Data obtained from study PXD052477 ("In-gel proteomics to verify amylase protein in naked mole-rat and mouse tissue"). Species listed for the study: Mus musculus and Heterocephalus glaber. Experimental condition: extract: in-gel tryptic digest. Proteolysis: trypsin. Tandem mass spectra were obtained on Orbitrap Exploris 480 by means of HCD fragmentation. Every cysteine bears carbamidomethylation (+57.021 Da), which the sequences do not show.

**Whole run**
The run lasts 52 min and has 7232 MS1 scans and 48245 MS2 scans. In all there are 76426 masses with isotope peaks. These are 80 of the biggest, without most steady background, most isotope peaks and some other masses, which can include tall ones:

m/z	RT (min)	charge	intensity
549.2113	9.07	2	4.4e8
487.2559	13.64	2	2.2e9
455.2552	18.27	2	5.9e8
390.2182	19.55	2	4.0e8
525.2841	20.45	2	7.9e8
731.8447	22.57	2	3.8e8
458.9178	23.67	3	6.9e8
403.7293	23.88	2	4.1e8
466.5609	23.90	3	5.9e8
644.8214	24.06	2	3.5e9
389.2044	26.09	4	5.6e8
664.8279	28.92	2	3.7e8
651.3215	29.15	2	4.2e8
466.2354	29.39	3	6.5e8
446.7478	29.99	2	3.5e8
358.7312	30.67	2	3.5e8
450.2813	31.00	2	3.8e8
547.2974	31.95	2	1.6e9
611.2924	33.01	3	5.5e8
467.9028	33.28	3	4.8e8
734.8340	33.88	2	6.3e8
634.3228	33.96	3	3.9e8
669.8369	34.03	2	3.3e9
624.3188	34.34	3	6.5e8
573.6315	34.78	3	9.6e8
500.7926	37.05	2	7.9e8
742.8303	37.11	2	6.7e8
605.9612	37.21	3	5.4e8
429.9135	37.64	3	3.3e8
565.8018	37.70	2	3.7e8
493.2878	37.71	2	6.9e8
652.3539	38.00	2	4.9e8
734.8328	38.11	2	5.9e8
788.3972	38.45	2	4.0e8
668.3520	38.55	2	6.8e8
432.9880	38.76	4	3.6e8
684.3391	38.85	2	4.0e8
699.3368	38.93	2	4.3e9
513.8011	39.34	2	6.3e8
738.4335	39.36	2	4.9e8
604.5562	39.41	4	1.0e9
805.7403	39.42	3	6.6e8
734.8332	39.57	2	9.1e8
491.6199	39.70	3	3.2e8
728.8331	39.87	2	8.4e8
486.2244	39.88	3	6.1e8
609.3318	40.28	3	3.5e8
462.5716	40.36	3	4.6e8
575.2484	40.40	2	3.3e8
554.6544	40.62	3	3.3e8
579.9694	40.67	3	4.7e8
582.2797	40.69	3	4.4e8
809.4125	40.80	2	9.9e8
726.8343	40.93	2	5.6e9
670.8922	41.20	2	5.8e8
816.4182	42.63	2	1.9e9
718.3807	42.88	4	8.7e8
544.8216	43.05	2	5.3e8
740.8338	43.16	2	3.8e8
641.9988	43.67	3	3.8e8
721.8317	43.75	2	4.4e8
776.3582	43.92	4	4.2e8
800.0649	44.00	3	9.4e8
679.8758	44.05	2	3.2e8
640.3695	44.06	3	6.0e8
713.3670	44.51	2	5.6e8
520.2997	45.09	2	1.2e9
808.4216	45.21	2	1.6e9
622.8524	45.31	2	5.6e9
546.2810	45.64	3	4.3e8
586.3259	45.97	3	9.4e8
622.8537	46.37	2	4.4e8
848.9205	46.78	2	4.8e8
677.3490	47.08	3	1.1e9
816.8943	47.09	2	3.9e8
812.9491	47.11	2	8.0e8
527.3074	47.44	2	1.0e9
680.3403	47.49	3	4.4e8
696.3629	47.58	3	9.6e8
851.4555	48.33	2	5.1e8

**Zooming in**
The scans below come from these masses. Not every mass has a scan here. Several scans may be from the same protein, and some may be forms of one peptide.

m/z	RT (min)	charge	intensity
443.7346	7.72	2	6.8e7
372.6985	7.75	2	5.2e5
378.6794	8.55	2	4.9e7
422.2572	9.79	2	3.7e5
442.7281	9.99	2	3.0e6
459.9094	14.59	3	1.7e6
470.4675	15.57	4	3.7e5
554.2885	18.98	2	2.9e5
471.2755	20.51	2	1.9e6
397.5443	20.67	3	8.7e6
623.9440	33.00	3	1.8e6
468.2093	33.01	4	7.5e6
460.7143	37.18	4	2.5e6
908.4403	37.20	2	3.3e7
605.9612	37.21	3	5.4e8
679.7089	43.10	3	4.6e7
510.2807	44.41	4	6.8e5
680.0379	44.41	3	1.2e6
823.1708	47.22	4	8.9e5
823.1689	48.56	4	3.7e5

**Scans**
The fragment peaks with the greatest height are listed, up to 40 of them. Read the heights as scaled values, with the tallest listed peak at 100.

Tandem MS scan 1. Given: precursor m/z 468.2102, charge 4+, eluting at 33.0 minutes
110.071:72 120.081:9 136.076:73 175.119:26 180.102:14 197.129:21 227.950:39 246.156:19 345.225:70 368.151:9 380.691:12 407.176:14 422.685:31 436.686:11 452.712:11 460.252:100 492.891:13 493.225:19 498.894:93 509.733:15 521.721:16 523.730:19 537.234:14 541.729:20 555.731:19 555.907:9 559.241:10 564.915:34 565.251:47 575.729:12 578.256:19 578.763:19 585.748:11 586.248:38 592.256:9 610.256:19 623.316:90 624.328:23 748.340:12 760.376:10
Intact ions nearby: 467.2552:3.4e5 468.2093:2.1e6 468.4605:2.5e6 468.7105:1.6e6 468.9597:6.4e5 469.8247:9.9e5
Peaks accounted for:
110.071  immonium H
136.076  immonium Y
175.119  y1
197.129  b2-CH4SO
246.156  y2
345.225  y3
380.691  y6^2
460.252  y4
498.894  y13^3
537.234  y14^3
585.748  y10^2
586.248  y15^3
623.316  y5
760.376  y6
Assignment: IM[Oxidation]DPNIVGSEHYDVAR plus a calcium ion in place of two protons (+37.947 Da), site not determined (highly likely, 85%)
Protein: ATP synthase subunit beta (Atp5b, G5BB67, Heterocephalus glaber)

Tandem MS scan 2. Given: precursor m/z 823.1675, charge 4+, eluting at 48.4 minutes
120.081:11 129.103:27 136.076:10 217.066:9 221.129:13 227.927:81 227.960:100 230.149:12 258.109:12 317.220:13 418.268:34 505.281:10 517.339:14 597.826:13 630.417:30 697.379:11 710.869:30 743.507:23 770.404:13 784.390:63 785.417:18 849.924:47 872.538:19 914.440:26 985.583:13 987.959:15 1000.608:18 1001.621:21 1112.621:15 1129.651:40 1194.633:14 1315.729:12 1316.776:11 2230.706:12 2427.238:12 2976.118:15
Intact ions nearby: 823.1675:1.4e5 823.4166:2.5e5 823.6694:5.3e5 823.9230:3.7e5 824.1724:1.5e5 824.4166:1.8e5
Peaks accounted for:
120.081  immonium F
129.103  y1-H2O
230.149  b2
258.109  internal EQ
317.220  y3
418.268  y4
505.281  b4
517.339  y5
597.826  b11^2
630.417  y6
710.869  b13^2
743.507  y7
784.390  b14^2
849.924  b15^2
872.538  y8
914.440  b16^2
987.959  b17^2
1000.608  y9
1112.621  y10-NH3
1129.651  y10
1194.633  b11
1315.729  y12
Assignment: TKQFAPIHAEAPEFMEM[Oxidation]SVEQEILVTGIK (almost certain, 98%)
Protein: ATP synthase subunit beta (Atp5b, G5BB67, Heterocephalus glaber)

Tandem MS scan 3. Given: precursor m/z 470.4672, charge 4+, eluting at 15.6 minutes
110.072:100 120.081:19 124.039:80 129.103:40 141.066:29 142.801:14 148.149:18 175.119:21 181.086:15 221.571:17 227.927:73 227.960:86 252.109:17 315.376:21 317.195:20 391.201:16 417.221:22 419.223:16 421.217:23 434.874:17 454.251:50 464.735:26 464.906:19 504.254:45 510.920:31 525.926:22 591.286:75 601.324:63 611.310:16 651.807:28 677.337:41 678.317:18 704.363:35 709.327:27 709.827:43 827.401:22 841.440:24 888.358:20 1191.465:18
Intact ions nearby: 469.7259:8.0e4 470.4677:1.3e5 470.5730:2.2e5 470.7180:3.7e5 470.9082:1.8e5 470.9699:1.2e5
Peaks accounted for:
110.072  immonium H
141.066  b2-CH4SO
175.119  y1
417.221  y3
421.217  y7^2
434.874  y11^3
504.254  y4
510.920  y13^3
591.286  y5
651.807  y11^2
704.363  y6
709.327  y12^2
709.827  y12^2 M+1
841.440  y7
Assignment: GM[Oxidation]GSLDAM[Oxidation]DKHLSSQNR (almost certain, 99%)
Protein: Inosine-5'-monophosphate dehydrogenase 2 (Impdh2, P24547, Mus musculus)

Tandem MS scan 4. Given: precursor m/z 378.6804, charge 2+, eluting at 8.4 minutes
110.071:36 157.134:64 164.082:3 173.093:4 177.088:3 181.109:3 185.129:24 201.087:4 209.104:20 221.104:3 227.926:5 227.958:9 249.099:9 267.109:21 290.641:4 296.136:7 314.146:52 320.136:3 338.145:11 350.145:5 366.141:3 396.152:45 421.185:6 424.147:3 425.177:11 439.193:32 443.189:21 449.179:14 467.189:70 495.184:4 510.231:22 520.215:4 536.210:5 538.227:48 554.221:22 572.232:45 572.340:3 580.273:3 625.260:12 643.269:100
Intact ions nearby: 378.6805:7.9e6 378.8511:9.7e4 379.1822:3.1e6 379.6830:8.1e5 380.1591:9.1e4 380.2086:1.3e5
Peaks accounted for:
110.071  immonium H
157.134  a2
173.093  internal AE-CO
177.088  y2
181.109  internal HA-CO
185.129  b2
201.087  internal AE
209.104  internal HA
249.099  internal EH-H2O
267.109  internal EH
290.641  b5^2
296.136  y3-H2O
314.146  y3
320.136  internal EHA-H2O
338.145  internal EHA
396.152  internal EEH
425.177  y4-H2O
443.189  y4
467.189  internal AEEH
554.221  y5-H2O
572.232  y5
580.273  b5
625.260  y6-H2O
643.269  y6
Assignment: LAEEHAS (almost certain, 99%)
Protein: ATP synthase subunit beta (Atp5b, G5BB67, Heterocephalus glaber)

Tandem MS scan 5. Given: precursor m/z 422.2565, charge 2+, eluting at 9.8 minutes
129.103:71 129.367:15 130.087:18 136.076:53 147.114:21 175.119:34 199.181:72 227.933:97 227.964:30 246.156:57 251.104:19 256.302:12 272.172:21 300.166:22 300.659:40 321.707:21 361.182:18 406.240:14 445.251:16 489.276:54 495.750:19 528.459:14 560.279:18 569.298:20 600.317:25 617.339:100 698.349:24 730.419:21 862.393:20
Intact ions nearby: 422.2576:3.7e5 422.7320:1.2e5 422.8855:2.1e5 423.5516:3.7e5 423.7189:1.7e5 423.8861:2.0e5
Peaks accounted for:
175.119  y1
199.181  a2
246.156  y2
300.166  y5-H2O^2
300.659  y5-NH3^2
361.182  y3
489.276  y4
600.317  y5-NH3
617.339  y5
730.419  y6
Assignment: LLQKDAR (almost certain, 98%)
Protein: Polymerase delta-interacting protein 3 (Poldip3, Q8BG81, Mus musculus)

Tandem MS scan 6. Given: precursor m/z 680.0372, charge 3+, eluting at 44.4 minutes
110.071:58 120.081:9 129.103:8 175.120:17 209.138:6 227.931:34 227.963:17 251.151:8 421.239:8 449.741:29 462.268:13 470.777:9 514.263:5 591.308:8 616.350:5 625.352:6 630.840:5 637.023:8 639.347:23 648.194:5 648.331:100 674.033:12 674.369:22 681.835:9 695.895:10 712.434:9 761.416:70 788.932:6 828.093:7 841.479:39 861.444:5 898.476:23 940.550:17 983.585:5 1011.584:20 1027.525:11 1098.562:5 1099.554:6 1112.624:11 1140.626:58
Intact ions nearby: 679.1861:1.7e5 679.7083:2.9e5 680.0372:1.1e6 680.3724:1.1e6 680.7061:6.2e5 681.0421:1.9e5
Peaks accounted for:
110.071  immonium H
175.120  y1
251.151  internal HL
421.239  b7^2
449.741  y8^2
462.268  y4
470.777  b8^2
514.263  y9^2
591.308  y5
630.840  b11-NH3^2
637.023  y17^3
639.347  b11^2
648.331  y6
674.033  prec-H2O^3
674.369  prec-H2O^3 M+1
695.895  b12^2
712.434  b6
761.416  y7
841.479  b7
898.476  y8
940.550  b8
983.585  a9
1011.584  b9
1027.525  y9
1098.562  y10
1140.626  b10
Assignment: ETRLVLEVAQ[Deamidated]HLGESTVR (almost certain, 99%)
Protein: ATP synthase subunit beta (Atp5b, G5BB67, Heterocephalus glaber)

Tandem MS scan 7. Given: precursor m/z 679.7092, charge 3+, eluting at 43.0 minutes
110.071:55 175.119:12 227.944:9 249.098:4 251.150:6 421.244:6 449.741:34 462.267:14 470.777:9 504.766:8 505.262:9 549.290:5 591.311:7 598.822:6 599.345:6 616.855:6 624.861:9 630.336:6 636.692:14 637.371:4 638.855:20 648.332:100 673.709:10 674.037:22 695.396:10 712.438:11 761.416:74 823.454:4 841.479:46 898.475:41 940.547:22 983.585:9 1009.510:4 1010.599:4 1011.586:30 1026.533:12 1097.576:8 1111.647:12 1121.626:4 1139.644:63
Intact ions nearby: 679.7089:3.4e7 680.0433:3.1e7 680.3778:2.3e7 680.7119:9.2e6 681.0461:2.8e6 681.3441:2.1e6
Against scan 6, this peptide measures about 0.98 Da lighter. Shared peaks include that scan's b9, y1, y4, y5, y6, y7, y8 and y8^2. Shifted by that mass, divided by the ion's charge: that scan's b10 to 1139.644, b11^2 to 638.855, b12^2 to 695.396, y9 to 1026.533, y10 to 1097.576.
Peaks accounted for:
110.071  immonium H
175.119  y1
251.150  internal HL
421.244  b7^2
449.741  y8^2
462.267  y4
470.777  b8^2
504.766  y9-H2O^2
505.262  y9-NH3^2
549.290  y10^2
591.311  y5
598.822  y11^2
630.336  b11-NH3^2
636.692  y17^3
638.855  b11^2
648.332  y6
673.709  prec-H2O^3
674.037  prec-NH3^3
695.396  b12^2
712.438  b6
761.416  y7
841.479  b7
898.475  y8
940.547  b8
983.585  a9
1009.510  y9-NH3
1011.586  b9
1026.533  y9
1097.576  y10
1111.647  a10
1121.626  b10-H2O
1139.644  b10
Assignment: ETRLVLEVAQHLGESTVR (almost certain, 99%)
Protein: ATP synthase subunit beta (Atp5b, G5BB67, Heterocephalus glaber)

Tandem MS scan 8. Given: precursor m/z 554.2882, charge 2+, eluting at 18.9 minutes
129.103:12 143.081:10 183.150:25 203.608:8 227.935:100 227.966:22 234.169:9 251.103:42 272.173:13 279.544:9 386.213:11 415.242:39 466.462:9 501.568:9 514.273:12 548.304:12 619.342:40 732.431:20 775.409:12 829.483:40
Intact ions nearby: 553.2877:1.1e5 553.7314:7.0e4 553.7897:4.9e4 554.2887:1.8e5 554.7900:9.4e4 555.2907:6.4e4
Peaks accounted for:
129.103  y1-H2O
251.103  a2
415.242  y8^2
548.304  y5
619.342  y6
732.431  y7
775.409  b7
829.483  y8
Assignment: DYPLASKDAK (almost certain, 99%)
Protein: Inosine-5'-monophosphate dehydrogenase 2 (Impdh2, P24547, Mus musculus)

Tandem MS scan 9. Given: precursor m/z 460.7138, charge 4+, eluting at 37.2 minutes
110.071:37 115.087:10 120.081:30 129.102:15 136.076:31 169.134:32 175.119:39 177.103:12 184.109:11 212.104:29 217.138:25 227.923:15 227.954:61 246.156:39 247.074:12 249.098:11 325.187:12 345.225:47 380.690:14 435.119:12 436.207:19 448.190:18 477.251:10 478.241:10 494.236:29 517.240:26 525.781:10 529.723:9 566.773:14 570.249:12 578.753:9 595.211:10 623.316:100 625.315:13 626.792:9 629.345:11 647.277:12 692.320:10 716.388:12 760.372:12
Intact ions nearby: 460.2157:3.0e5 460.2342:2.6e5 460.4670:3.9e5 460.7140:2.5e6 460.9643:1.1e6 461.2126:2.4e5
Peaks accounted for: nothing assigned
Assignment: none found

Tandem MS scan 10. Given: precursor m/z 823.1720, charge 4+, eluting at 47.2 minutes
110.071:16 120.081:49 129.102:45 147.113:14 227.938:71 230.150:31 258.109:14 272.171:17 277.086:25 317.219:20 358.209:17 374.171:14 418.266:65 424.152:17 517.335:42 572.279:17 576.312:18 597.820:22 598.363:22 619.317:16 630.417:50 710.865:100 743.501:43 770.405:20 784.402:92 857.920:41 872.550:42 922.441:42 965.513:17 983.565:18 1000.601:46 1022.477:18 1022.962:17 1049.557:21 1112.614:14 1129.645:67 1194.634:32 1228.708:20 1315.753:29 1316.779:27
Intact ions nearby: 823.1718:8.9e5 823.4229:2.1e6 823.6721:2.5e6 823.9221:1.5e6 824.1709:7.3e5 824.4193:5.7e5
The same precursor as scan 2. A modification may sit on another residue here, which would move the fragments between the two sites. Shared peaks include that scan's y4, y5, y6, y7, y8, y9, y10 and y12.
Peaks accounted for:
110.071  immonium H
120.081  immonium F
129.102  y1-H2O
147.113  y1
230.150  b2
258.109  internal EQ
277.086  internal M[Oxidation]E
317.219  y3
358.209  b3
374.171  internal PEF
418.266  y4
424.152  internal EFM[Oxidation]
517.335  y5
572.279  b15^3
576.312  b5
597.820  b11^2
619.317  internal PIHAEA
630.417  y6
710.865  b13^2
743.501  y7
784.402  b14^2
857.920  b15^2
872.550  y8
922.441  b16^2
983.565  y9-NH3
1000.601  y9
1022.477  b18-H2O^2
1022.962  b18-NH3^2
1112.614  y10-NH3
1129.645  y10
1194.634  b11
1228.708  y11
1315.753  y12
Assignment: TKQFAPIHAEAPEFM[Oxidation]EMSVEQEILVTGIK (almost certain, 98%)
Protein: ATP synthase subunit beta (Atp5b, G5BB67, Heterocephalus glaber)

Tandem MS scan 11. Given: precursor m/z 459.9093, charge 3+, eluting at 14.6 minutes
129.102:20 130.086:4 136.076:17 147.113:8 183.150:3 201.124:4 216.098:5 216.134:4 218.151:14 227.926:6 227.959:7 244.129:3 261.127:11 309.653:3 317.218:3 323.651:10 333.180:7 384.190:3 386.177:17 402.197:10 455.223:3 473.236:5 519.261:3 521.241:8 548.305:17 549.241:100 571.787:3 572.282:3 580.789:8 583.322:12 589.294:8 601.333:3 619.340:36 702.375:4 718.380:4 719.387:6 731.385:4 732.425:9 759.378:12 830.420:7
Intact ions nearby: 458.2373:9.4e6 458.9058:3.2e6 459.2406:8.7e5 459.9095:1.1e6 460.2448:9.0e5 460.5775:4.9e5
Relative to scan 8, this peptide measures about 270.14 Da heavier. Shared peaks include scan 8's y5, y6 and y7.
Peaks accounted for:
129.102  y1-H2O
130.086  y1-NH3
136.076  immonium Y
147.113  y1
201.124  y2-NH3
216.134  internal SK
218.151  y2
244.129  internal KD
323.651  b5^2
333.180  y3
386.177  b3
402.197  internal ASKD
548.305  y5
549.241  b4
571.787  b10-H2O^2
572.282  b10-NH3^2
580.789  b10^2
601.333  y6-H2O
619.340  y6
731.385  a6
732.425  y7
759.378  b6
830.420  b7
Assignment: NRDYPLASKDAK (almost certain, 99%)
Protein: Inosine-5'-monophosphate dehydrogenase 2 (Impdh2, P24547, Mus musculus)

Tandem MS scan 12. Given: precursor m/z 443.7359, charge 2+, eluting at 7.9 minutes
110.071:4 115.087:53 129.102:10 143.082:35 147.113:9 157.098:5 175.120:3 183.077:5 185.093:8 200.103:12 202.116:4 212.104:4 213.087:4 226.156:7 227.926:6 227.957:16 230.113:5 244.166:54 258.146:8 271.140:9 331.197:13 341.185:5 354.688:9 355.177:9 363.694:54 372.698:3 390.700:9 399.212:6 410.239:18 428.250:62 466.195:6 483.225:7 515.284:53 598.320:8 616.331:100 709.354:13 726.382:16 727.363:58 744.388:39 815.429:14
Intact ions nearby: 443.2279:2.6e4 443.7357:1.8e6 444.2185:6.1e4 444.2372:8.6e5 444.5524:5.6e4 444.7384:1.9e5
Peaks accounted for:
115.087  a2
129.102  y1-H2O
143.082  b2
147.113  y1
157.098  internal SP-CO
185.093  internal SP
200.103  internal AQ
212.104  internal QT-H2O
226.156  y2-H2O
230.113  internal QT
244.166  y2
258.146  y5^2
271.140  b3
331.197  y3
363.694  y7-H2O^2
372.698  y7^2
399.212  y8-H2O^2
410.239  y4-H2O
428.250  y4
515.284  y5
598.320  y6-H2O
616.331  y6
726.382  y7-H2O
727.363  y7-NH3
744.388  y7
815.429  y8
Assignment: AAQTSPSPK (almost certain, 99%)
Protein: ATP synthase subunit beta (Atp5b, G5BB67, Heterocephalus glaber)

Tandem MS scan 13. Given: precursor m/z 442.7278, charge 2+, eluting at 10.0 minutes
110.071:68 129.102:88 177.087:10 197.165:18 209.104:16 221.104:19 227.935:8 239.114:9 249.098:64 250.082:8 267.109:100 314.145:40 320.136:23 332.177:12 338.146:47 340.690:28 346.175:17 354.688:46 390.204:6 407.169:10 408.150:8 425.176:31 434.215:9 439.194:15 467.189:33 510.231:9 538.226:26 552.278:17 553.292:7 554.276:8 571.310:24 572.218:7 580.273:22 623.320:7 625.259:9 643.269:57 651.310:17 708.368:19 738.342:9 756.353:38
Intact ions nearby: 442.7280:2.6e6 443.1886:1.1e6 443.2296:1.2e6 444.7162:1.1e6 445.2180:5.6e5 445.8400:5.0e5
Relative to scan 4, the neutral mass is about 128.09 Da heavier. Recurring here: scan 4's y2, y3 and y6. Shifted by that mass, divided by the ion's charge: scan 4's b5 to 708.368 (b6 here), b5^2 to 354.688 (b6^2 here).
Peaks accounted for:
110.071  immonium H
177.087  y2
314.145  y3
320.136  internal EHA-H2O
338.146  internal EHA
346.175  b6-NH3^2
354.688  b6^2
390.204  b7^2
425.176  y4-H2O
434.215  prec-NH3^2
467.189  internal AEEH
571.310  b5
625.259  y6-H2O
643.269  y6
708.368  b6
738.342  y7-H2O
756.353  y7
Assignment: KLAEEHAS (almost certain, 99%)
Protein: ATP synthase subunit beta (Atp5b, G5BB67, Heterocephalus glaber)

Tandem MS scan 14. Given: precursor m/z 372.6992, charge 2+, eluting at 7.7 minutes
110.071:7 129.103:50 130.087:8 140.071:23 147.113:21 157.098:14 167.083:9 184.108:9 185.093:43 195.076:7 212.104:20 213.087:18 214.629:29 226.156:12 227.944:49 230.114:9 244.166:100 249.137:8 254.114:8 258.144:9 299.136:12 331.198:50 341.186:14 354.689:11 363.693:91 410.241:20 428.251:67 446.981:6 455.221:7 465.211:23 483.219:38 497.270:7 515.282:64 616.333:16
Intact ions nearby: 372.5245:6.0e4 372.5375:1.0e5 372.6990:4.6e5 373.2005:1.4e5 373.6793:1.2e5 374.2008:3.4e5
Relative to scan 12, the neutral mass is about 142.07 Da lighter. The peaks in common include scan 12's y1, y2, y3, y4, y5, y5^2 and y6.
Peaks accounted for:
129.103  y1-H2O
130.087  y1-NH3
147.113  y1
157.098  internal SP-CO
167.083  internal SP-H2O
185.093  internal SP
212.104  b2-H2O
213.087  b2-NH3
214.629  y4^2
226.156  y2-H2O
230.114  b2
244.166  y2
249.137  y5-H2O^2
258.144  y5^2
299.136  b3-H2O
331.198  y3
363.693  prec-H2O^2
410.241  y4-H2O
428.251  y4
483.219  b5-H2O
497.270  y5-H2O
515.282  y5
616.333  y6
Assignment: QTSPSPK (almost certain, 99%)
Protein: ATP synthase subunit beta (Atp5b, G5BB67, Heterocephalus glaber)

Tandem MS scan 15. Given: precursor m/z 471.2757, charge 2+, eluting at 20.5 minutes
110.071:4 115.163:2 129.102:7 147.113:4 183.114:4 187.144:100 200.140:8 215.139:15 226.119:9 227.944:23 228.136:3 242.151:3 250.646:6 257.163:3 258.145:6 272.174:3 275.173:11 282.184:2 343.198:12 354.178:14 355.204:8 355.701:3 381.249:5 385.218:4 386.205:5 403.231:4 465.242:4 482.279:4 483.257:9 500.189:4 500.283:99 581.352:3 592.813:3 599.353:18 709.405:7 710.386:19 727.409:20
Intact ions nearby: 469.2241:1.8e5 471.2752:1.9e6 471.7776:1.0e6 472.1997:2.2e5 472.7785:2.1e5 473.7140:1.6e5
Peaks accounted for:
129.102  y1-H2O
147.113  y1
187.144  a2
200.140  internal QV-CO
215.139  b2
226.119  internal PQ
228.136  internal QV
242.151  internal IQ
250.646  y4^2
257.163  y2-H2O
258.145  y2-NH3
275.173  y2
343.198  b3
354.178  internal PQQ
355.701  y6-NH3^2
385.218  y3-H2O
386.205  y3-NH3
403.231  y3
483.257  y4-NH3
500.283  y4
599.353  y5
710.386  y6-NH3
727.409  y6
Assignment: TIQVPQQK (almost certain, 99%)
Protein: Polymerase delta-interacting protein 3 (Poldip3, Q8BG81, Mus musculus)

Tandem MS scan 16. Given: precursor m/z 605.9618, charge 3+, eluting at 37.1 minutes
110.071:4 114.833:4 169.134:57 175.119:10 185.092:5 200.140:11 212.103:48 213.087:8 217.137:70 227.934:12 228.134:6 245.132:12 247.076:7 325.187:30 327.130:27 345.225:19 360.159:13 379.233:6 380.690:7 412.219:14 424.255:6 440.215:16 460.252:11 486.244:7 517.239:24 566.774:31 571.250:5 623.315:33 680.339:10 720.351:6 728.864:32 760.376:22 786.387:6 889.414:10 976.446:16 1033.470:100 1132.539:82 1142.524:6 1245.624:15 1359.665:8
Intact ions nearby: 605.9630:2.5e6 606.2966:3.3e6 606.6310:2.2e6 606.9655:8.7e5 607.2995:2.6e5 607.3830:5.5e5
Compared with scan 1, the neutral mass is about 53.95 Da lighter. The peaks in common include scan 1's y1, y3, y4, y5, y6 and y6^2.
Peaks accounted for:
110.071  immonium H
175.119  y1
185.092  internal DP-CO
200.140  internal NI-CO
212.103  internal PN
213.087  internal DP
217.137  a2
228.134  internal NI
245.132  b2
247.076  internal MD
325.187  internal PNI
327.130  internal DPN
345.225  y3
360.159  b3
380.690  y6^2
424.255  internal PNIV
440.215  internal DPNI
460.252  y4
486.244  y13^3
517.239  y9^2
566.774  y10^2
571.250  b5
623.315  y5
680.339  y12^2
720.351  y13-NH3^2
728.864  y13^2
760.376  y6
889.414  y7
976.446  y8
1033.470  y9
1132.539  y10
1245.624  y11
1359.665  y12
Assignment: IMDPNIVGSEHYDVAR (almost certain, 99%)
Protein: ATP synthase subunit beta (Atp5b, G5BB67, Heterocephalus glaber)

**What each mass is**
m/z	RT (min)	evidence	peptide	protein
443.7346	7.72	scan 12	AAQTSPSPK	Atp5b
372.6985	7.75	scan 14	QTSPSPK	Atp5b
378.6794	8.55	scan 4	LAEEHAS	Atp5b
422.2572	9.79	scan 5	LLQKDAR	Poldip3
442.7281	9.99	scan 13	KLAEEHAS	Atp5b
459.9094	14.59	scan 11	NRDYPLASKDAK	Impdh2
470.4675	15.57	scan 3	GM[Oxidation]GSLDAM[Oxidation]DKHLSSQNR	Impdh2
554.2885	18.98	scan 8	DYPLASKDAK	Impdh2
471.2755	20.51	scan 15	TIQVPQQK	Poldip3
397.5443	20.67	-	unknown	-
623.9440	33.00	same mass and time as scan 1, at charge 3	IM[Oxidation]DPNIVGSEHYDVAR + a calcium ion in place of two protons (+37.947 Da) (site open)	Atp5b
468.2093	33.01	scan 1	IM[Oxidation]DPNIVGSEHYDVAR with a calcium ion in place of two protons (+37.947 Da); the site is not settled	Atp5b
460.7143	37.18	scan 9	unknown	-
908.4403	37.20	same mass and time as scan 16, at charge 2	IMDPNIVGSEHYDVAR	Atp5b
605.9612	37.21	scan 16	IMDPNIVGSEHYDVAR	Atp5b
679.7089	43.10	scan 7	ETRLVLEVAQHLGESTVR	Atp5b
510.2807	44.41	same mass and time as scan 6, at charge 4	ETRLVLEVAQ[Deamidated]HLGESTVR	Atp5b
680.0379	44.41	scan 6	ETRLVLEVAQ[Deamidated]HLGESTVR	Atp5b
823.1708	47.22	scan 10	TKQFAPIHAEAPEFM[Oxidation]EMSVEQEILVTGIK	Atp5b
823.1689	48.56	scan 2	TKQFAPIHAEAPEFMEM[Oxidation]SVEQEILVTGIK	Atp5b

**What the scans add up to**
- Scans 1, 2, 4, 6, 7, 10, 12, 13, 14 and 16: 7 peptides of ATP synthase subunit beta (Atp5b, G5BB67, Heterocephalus glaber). These scans cover residues 47-55, 92-109, 160-188, 407-422 and 522-529 of its 529 residues.
- Scans 3, 8 and 11: 3 peptides of Inosine-5'-monophosphate dehydrogenase 2 (Impdh2, P24547, Mus musculus). These scans cover residues 230-241 and 413-429 of its 514 residues.
- Scans 5 and 15: 2 peptides of Polymerase delta-interacting protein 3 (Poldip3, Q8BG81, Mus musculus). These scans cover residues 78-84 and 148-155 of its 420 residues.